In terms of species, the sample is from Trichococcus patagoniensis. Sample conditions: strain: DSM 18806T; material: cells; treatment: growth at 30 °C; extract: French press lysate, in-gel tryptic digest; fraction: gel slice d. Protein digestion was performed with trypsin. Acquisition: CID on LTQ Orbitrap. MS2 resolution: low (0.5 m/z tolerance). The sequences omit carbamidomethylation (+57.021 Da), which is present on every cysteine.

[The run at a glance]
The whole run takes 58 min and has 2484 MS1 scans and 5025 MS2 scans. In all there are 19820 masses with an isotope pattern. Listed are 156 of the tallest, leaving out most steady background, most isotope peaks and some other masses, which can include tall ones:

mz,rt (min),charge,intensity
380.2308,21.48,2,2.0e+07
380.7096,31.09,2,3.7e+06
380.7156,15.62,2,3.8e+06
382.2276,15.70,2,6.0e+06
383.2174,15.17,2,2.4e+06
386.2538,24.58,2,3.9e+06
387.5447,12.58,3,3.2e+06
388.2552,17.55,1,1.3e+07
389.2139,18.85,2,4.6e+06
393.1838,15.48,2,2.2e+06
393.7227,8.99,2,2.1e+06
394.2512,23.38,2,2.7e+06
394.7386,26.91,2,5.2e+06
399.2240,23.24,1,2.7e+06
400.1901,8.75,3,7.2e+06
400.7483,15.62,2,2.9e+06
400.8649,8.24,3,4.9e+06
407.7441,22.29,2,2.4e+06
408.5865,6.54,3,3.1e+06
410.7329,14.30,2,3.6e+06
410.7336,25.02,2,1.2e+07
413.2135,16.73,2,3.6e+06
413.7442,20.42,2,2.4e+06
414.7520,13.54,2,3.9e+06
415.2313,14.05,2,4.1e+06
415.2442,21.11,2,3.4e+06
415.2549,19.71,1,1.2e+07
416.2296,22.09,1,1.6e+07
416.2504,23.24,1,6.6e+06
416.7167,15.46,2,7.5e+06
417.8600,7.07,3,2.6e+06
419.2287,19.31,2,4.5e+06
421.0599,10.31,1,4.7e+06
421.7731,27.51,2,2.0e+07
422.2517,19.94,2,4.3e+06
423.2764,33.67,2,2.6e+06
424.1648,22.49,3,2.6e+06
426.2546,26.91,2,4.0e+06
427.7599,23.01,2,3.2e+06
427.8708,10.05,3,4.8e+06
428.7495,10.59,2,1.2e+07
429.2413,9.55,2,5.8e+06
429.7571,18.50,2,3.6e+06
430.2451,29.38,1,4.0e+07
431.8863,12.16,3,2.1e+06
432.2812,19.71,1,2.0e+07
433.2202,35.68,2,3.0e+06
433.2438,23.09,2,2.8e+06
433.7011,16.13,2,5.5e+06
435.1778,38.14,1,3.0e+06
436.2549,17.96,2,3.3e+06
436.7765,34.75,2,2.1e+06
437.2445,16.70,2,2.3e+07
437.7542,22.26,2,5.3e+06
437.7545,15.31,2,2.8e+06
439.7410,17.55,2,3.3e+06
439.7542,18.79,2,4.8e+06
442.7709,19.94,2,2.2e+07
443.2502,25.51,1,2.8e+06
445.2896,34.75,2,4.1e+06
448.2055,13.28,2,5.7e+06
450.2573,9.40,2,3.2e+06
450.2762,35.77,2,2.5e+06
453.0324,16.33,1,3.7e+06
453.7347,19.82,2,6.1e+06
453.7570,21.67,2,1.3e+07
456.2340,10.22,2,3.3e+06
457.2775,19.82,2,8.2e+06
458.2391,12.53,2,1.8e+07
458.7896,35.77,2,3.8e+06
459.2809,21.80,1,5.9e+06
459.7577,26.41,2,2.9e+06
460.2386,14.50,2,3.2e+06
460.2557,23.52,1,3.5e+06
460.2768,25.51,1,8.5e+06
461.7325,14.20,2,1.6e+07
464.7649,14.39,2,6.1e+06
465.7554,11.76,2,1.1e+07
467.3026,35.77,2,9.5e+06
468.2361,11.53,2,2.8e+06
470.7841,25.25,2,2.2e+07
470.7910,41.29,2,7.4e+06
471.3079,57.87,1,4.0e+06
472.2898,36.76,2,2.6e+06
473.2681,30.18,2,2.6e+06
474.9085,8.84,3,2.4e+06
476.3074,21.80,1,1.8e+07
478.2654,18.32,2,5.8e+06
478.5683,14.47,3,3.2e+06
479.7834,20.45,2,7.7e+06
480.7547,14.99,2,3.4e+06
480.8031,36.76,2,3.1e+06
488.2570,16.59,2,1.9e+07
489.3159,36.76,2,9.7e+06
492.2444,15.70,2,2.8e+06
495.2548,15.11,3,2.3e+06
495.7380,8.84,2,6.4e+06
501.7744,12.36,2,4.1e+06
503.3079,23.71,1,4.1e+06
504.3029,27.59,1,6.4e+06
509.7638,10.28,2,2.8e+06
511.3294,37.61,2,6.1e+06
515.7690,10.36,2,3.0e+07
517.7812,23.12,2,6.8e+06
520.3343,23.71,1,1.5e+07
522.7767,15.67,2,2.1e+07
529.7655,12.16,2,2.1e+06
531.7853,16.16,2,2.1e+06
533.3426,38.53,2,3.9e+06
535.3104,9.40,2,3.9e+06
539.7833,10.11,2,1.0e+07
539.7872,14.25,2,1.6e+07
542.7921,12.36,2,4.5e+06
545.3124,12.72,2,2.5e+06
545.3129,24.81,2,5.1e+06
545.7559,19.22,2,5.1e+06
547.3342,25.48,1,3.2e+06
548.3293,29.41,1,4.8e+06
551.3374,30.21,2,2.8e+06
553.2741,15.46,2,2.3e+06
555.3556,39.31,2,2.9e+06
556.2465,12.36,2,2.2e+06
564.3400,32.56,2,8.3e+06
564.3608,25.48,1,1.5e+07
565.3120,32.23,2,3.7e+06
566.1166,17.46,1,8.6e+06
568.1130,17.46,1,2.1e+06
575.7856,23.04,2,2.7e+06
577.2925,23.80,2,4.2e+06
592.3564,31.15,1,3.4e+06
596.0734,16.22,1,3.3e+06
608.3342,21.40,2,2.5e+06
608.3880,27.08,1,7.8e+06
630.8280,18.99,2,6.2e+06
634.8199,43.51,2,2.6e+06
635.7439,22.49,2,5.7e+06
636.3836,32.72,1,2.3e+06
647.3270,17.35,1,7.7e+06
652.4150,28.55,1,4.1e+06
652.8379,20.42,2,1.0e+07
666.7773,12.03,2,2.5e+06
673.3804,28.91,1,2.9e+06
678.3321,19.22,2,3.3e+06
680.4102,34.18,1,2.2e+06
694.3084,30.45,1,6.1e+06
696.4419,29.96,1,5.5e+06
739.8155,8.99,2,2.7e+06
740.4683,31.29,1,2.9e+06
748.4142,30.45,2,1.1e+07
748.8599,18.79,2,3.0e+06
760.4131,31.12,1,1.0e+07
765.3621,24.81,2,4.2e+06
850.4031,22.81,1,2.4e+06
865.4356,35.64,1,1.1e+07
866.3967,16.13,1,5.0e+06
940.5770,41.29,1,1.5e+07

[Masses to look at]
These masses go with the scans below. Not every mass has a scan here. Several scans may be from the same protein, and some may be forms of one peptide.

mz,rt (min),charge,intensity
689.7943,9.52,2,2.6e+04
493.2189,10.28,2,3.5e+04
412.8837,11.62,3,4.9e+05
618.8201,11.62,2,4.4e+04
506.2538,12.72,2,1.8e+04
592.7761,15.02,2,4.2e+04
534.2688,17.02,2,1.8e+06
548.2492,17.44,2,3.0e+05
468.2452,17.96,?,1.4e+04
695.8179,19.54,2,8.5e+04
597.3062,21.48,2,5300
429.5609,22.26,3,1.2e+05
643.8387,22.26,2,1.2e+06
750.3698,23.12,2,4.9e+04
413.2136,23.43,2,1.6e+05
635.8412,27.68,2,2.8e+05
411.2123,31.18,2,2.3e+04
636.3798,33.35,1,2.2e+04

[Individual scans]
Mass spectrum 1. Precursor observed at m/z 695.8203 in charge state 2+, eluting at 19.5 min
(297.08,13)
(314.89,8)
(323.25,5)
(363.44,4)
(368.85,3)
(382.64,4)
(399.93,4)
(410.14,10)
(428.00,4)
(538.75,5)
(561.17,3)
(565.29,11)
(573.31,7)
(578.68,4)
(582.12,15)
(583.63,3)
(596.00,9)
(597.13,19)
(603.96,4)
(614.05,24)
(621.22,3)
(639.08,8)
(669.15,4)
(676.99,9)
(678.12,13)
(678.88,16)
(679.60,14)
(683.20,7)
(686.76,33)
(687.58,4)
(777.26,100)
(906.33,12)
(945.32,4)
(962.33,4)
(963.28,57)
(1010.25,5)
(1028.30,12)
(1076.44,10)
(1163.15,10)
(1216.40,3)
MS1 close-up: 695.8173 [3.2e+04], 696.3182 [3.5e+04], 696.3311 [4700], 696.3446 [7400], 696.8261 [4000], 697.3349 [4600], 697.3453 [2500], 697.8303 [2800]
First choice: LNSIGEPDSDGMR (confident)
Source protein: Pyruvate carboxylase (C8U37_10548, A0A2T5IMW3)
Peak annotations: [(297.08, "b3-H2O+"), (314.89, "b3+"), (410.14, "b4-H2O+"), (428.00, "b4+"), (538.75, "y10++"), (565.29, "y5+"), (573.31, "y11-H2O++"), (582.12, "y11++"), (597.13, "b6-NH3+"), (614.05, "b6+"), (639.08, "y12++"), (683.20, "a7+"), (686.76, "p-H2O++"), (777.26, "y7+"), (906.33, "y8+"), (945.32, "y9-H2O+"), (963.28, "y9+"), (1010.25, "b10-H2O+"), (1028.30, "b10+"), (1076.44, "y10+"), (1163.15, "y11+"), (1216.40, "b12+")]

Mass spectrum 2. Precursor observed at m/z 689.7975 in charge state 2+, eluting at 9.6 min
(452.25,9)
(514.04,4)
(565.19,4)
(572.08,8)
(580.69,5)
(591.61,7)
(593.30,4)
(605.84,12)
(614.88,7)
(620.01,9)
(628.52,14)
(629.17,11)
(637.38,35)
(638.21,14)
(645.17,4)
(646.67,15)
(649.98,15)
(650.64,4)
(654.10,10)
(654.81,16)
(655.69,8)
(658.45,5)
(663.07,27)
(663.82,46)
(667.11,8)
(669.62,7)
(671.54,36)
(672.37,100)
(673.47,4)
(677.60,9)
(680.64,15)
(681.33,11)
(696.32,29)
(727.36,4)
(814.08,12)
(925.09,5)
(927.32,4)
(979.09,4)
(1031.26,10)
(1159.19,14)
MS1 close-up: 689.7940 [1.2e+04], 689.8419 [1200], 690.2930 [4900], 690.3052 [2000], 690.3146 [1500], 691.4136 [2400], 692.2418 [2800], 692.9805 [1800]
First choice: YCQLSHNQQNS (confident)
Source protein: Nucleoside triphosphate/diphosphate phosphatase (C8U37_102170, A0A2T5IQF6)
Peak annotations: [(452.25, "b7++ or b3+"), (565.19, "b4+"), (572.08, "y5-H2O+"), (637.38, "b10++"), (680.64, "p-H2O++"), (814.08, "y7+"), (927.32, "y8+"), (1031.26, "b8+"), (1159.19, "b9+")]

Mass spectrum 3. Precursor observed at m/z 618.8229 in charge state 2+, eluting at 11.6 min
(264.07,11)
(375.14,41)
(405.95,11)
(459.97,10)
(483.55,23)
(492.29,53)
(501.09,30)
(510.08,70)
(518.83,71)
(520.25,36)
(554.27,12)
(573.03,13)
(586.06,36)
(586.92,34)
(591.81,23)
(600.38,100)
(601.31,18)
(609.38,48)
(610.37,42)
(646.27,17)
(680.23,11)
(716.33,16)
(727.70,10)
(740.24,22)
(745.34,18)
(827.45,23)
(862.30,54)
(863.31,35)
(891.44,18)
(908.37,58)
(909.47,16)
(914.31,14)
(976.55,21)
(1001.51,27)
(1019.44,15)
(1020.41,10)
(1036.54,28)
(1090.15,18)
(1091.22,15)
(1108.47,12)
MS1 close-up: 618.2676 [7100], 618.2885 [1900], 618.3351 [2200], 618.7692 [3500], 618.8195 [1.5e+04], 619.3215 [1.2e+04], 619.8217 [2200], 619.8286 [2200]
First choice: SIQYVRDNNK (confident)
Source protein: Pyruvate carboxylase (C8U37_10548, A0A2T5IMW3)
Peak annotations: [(375.14, "y3+"), (492.29, "b4+"), (518.83, "y8++"), (609.38, "p-H2O++"), (646.27, "y5+"), (745.34, "y6+"), (862.30, "b7+"), (863.31, "b7+ M+1"), (891.44, "y7-NH3+"), (908.37, "y7+"), (909.47, "y7+ M+1"), (976.55, "b8+"), (1019.44, "y8-NH3+"), (1020.41, "y8-NH3+ M+1"), (1036.54, "y8+")]

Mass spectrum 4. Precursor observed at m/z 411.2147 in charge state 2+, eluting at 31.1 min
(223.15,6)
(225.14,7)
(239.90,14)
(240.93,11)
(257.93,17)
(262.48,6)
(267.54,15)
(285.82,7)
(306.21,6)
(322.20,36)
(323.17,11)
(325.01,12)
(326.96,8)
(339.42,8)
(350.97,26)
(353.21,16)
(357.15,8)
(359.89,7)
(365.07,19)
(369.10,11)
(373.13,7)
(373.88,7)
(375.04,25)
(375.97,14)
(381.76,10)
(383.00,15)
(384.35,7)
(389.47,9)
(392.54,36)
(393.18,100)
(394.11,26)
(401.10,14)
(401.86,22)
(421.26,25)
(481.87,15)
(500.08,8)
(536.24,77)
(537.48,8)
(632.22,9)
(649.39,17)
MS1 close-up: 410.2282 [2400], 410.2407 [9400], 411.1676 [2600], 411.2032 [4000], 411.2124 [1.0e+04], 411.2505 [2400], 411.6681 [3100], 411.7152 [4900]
First choice: N(+0.98)GIDVFR (confident)
Source protein: Pyruvate carboxylase (C8U37_10548, A0A2T5IMW3)
Peak annotations: [(322.20, "y2+"), (373.13, "a4+"), (401.10, "b4+"), (421.26, "y3+"), (536.24, "y4+"), (649.39, "y5+")]

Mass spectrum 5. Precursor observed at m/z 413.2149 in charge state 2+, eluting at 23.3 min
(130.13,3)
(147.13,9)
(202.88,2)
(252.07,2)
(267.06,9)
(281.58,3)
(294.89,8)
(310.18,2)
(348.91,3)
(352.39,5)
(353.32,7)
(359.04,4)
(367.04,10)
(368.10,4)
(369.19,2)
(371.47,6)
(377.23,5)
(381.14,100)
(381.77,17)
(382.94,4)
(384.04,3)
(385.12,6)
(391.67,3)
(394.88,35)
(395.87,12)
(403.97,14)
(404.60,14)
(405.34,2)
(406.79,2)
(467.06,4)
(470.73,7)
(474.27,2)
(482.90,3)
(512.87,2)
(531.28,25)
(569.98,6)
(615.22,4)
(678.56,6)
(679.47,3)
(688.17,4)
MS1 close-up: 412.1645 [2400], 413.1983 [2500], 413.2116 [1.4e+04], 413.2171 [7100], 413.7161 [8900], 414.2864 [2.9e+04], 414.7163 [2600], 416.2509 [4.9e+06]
First choice: M(+15.99)FGDIVK (confident)
Source protein: Pyruvate carboxylase (C8U37_10548, A0A2T5IMW3)
Peak annotations: [(130.13, "y1-NH3+"), (147.13, "y1+"), (267.06, "a2+"), (294.89, "b2+"), (403.97, "p-H2O++"), (467.06, "b4+"), (474.27, "y4+"), (531.28, "y5+")]

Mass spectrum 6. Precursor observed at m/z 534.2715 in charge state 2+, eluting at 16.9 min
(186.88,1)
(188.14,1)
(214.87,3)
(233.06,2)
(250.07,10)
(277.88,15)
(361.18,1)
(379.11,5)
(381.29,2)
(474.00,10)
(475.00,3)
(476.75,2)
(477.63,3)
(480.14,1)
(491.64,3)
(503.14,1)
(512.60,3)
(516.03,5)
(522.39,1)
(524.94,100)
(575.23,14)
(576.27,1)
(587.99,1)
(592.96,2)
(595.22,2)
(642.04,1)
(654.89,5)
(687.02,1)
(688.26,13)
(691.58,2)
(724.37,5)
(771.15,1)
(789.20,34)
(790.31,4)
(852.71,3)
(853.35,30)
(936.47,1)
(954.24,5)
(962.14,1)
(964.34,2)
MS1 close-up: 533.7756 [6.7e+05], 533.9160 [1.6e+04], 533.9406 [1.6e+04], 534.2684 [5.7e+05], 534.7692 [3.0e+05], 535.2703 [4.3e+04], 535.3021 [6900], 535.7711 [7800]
First choice: LTEEDVYAK (confident)
Source protein: Pyruvate carboxylase (C8U37_10548, A0A2T5IMW3)
Peak annotations: [(214.87, "b2+"), (477.63, "y8++"), (524.94, "p-H2O++"), (724.37, "y6+"), (853.35, "y7+"), (954.24, "y8+")]

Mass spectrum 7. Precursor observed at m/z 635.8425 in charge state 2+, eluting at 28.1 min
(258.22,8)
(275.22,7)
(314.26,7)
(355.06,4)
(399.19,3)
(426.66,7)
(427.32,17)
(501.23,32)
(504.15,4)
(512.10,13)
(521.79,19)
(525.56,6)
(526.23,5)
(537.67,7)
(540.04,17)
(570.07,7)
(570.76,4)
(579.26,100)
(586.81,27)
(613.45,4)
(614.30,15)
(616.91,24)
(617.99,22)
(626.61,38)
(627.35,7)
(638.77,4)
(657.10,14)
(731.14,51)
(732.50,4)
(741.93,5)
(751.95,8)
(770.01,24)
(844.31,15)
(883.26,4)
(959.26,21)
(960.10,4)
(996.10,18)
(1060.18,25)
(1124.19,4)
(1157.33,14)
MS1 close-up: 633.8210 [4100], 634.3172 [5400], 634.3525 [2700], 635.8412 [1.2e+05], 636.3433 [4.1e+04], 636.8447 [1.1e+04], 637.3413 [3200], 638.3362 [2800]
First choice: IPTDIVMPEQK (confident)
Source protein: Pyruvate carboxylase (C8U37_10548, A0A2T5IMW3)
Peak annotations: [(399.19, "a4+"), (501.23, "y4+"), (512.10, "a5+"), (540.04, "b5+"), (570.07, "y10-H2O++"), (579.26, "y10++"), (626.61, "p-H2O++"), (731.14, "y6+"), (770.01, "b7+"), (844.31, "y7+"), (959.26, "y8+"), (960.10, "y8+ M+1"), (996.10, "b9+"), (1060.18, "y9+"), (1124.19, "b10+"), (1157.33, "y10+")]

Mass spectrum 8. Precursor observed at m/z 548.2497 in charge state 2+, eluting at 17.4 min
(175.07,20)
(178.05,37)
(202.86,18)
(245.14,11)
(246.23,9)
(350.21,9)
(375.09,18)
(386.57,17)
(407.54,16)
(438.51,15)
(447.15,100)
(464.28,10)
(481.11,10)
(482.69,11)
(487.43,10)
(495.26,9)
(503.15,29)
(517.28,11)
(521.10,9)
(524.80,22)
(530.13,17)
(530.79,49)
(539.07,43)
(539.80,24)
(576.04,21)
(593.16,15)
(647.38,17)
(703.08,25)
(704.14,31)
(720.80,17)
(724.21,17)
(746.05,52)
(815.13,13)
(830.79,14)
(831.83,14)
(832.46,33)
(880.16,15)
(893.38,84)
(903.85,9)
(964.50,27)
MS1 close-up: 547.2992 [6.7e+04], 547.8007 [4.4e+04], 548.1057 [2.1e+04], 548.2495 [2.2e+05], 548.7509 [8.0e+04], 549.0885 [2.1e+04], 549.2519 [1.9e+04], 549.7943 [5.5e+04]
First choice: MAFNEQEAR (confident)
Source protein: Pyruvate carboxylase (C8U37_10548, A0A2T5IMW3)
Peak annotations: [(175.07, "y1+"), (202.86, "b2+"), (350.21, "b3+"), (375.09, "y3+"), (447.15, "y7++"), (482.69, "y8++"), (503.15, "y4+"), (539.07, "p-H2O++"), (576.04, "b5-NH3+"), (593.16, "b5+"), (893.38, "y7+"), (964.50, "y8+")]

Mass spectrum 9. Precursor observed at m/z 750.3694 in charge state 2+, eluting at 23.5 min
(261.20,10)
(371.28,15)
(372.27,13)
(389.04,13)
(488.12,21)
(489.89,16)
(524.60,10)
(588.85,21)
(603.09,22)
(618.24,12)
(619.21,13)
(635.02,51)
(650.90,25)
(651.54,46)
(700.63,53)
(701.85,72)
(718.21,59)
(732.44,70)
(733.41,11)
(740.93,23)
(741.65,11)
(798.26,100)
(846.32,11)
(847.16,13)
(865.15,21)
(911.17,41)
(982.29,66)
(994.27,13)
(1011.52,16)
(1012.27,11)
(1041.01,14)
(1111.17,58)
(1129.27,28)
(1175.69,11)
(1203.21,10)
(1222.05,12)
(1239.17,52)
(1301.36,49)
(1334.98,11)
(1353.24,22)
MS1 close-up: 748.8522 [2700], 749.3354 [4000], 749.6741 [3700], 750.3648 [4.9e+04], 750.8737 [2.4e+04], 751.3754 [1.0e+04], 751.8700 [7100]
First choice: VVGDM(+15.99)ALYM(+15.99)VQNK (confident)
Source protein: Pyruvate carboxylase (C8U37_10548, A0A2T5IMW3)
Peak annotations: [(389.04, "y3+"), (488.12, "y4+"), (489.89, "a5+"), (588.85, "b6+"), (635.02, "y5+"), (651.54, "y11++"), (700.63, "y12++"), (701.85, "b7+"), (740.93, "p-H2O++"), (798.26, "y6+"), (847.16, "b8-H2O+"), (865.15, "b8+"), (911.17, "y7+"), (982.29, "y8+"), (994.27, "b9-H2O+"), (1012.27, "b9+"), (1111.17, "b10+"), (1129.27, "y9+"), (1239.17, "b11+"), (1301.36, "y11+"), (1353.24, "b12+")]

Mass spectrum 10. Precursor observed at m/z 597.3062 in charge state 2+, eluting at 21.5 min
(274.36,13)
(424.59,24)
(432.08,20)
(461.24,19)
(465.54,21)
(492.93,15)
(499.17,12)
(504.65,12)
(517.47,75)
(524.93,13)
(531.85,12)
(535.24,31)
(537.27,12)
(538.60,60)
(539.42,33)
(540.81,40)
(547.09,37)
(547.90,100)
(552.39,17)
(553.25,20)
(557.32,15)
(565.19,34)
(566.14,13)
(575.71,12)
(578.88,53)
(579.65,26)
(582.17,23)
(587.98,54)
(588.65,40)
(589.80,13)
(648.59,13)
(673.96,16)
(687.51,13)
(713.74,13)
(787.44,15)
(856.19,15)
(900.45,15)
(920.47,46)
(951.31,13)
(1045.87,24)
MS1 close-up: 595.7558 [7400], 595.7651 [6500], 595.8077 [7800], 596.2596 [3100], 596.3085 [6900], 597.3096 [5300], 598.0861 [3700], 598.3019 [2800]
First choice: ICNSALQLM(+15.99)K (confident)
Source protein: Pyruvate carboxylase (C8U37_10548, A0A2T5IMW3)
Peak annotations: [(535.24, "y4+"), (540.81, "y9++"), (587.98, "p-H2O++"), (648.59, "y5+"), (787.44, "b7+"), (900.45, "b8+"), (920.47, "y8+")]

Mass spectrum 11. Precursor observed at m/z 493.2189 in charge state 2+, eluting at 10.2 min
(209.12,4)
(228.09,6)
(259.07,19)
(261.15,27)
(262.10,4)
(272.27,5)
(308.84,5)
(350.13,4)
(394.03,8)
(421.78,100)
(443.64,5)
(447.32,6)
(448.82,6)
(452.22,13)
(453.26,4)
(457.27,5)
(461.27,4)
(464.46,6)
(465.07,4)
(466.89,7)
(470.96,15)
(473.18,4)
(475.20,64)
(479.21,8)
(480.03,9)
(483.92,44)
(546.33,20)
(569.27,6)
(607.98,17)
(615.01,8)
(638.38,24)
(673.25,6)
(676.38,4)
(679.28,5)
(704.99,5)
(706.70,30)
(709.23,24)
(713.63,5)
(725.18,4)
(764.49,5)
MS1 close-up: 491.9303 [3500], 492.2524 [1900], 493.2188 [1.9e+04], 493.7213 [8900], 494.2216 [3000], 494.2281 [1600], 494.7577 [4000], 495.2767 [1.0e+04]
First choice: EM(+15.99)YADVNK (confident)
Source protein: Pyruvate carboxylase (C8U37_10548, A0A2T5IMW3)
Peak annotations: [(259.07, "b2-H2O+"), (261.15, "y2+"), (457.27, "y4-H2O+"), (475.20, "y4+"), (483.92, "p-H2O++"), (546.33, "y5+"), (709.23, "y6+"), (725.18, "b6+")]

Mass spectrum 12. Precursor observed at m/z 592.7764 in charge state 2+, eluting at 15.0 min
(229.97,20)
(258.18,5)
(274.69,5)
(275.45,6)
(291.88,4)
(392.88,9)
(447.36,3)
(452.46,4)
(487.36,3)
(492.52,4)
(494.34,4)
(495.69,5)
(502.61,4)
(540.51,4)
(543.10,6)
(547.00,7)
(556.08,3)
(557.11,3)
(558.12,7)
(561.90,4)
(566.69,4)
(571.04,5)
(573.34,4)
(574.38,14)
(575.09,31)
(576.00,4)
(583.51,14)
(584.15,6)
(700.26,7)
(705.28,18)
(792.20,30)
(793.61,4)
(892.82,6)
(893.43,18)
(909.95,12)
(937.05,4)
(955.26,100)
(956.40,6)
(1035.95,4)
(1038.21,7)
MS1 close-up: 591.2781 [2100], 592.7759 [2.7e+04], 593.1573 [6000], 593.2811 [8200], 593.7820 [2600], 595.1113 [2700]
First choice: TQYSLSDDQK (confident)
Source protein: Formate--tetrahydrofolate ligase (fhs, A0A2T5IKT3)
Peak annotations: [(229.97, "b2+"), (392.88, "b3+"), (575.09, "b5-H2O+ or y5-NH3+"), (583.51, "p-H2O++"), (705.28, "y6+"), (792.20, "y7+"), (893.43, "b8-NH3+"), (909.95, "b8+"), (955.26, "y8+"), (956.40, "y8+ M+1"), (1038.21, "b9+")]

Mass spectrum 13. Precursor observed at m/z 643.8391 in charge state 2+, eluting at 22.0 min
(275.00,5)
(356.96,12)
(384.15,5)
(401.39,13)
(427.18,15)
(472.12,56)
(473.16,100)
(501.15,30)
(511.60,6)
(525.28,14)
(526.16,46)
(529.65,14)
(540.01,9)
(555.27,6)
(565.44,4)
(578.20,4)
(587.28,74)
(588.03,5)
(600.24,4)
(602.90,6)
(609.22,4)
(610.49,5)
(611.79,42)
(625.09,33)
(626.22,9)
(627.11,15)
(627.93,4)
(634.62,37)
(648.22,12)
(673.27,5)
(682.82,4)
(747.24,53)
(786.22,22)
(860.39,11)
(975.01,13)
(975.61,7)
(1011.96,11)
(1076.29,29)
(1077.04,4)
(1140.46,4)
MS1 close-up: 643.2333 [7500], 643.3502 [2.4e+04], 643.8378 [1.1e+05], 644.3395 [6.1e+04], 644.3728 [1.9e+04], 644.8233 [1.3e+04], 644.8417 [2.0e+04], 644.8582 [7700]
Against scan 7, the neutral mass is about 15.99 Da heavier. Shared peaks include that scan's b5+ and y4+. Shifted by that mass: that scan's b7+ to 786.22, b10+ to 1140.46, y6+ to 747.24, y7+ to 860.39, y8+ to 975.61.
First choice: IPTDIVM(+15.99)PEQK (confident)
Source protein: Pyruvate carboxylase (C8U37_10548, A0A2T5IMW3)
Peak annotations: [(275.00, "y2+"), (427.18, "b4+"), (501.15, "y4+"), (529.65, "y9-H2O++"), (540.01, "b5+"), (578.20, "y10-H2O++"), (587.28, "y10++"), (634.62, "p-H2O++"), (648.22, "y5+"), (747.24, "y6+"), (786.22, "b7+"), (860.39, "y7+"), (975.61, "y8+"), (1076.29, "y9+"), (1140.46, "b10+")]

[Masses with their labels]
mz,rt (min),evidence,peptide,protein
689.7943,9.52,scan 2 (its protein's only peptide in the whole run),YCQLSHNQQNS,Nucleoside triphosphate/diphosphate phosphatase (A0A2T5IQF6) (rests on one peptide)
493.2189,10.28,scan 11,EM(+15.99)YADVNK,Pyruvate carboxylase (A0A2T5IMW3)
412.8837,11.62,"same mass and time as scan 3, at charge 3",SIQYVRDNNK,Pyruvate carboxylase (A0A2T5IMW3)
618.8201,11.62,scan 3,SIQYVRDNNK,Pyruvate carboxylase (A0A2T5IMW3)
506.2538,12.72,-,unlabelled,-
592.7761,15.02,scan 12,TQYSLSDDQK,fhs
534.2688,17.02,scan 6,LTEEDVYAK,Pyruvate carboxylase (A0A2T5IMW3)
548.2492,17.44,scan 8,MAFNEQEAR,Pyruvate carboxylase (A0A2T5IMW3)
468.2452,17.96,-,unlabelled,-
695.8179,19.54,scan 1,LNSIGEPDSDGMR,Pyruvate carboxylase (A0A2T5IMW3)
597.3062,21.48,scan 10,ICNSALQLM(+15.99)K,Pyruvate carboxylase (A0A2T5IMW3)
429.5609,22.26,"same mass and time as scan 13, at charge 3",IPTDIVM(+15.99)PEQK,Pyruvate carboxylase (A0A2T5IMW3)
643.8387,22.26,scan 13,IPTDIVM(+15.99)PEQK,Pyruvate carboxylase (A0A2T5IMW3)
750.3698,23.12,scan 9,VVGDM(+15.99)ALYM(+15.99)VQNK,Pyruvate carboxylase (A0A2T5IMW3)
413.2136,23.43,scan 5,M(+15.99)FGDIVK,Pyruvate carboxylase (A0A2T5IMW3)
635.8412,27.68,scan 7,IPTDIVMPEQK,Pyruvate carboxylase (A0A2T5IMW3)
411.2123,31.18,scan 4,N(+0.98)GIDVFR,Pyruvate carboxylase (A0A2T5IMW3)
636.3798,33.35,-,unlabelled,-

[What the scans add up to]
- Scans 1, 3, 4, 5, 6, 7, 8, 9, 10, 11 and 13: 10 peptides of Pyruvate carboxylase (C8U37_10548, A0A2T5IMW3). These scans cover residues 170-178, 255-264, 493-503, 635-641, 655-664, 855-869, 876-897 and 1025-1037 of its 1143 residues.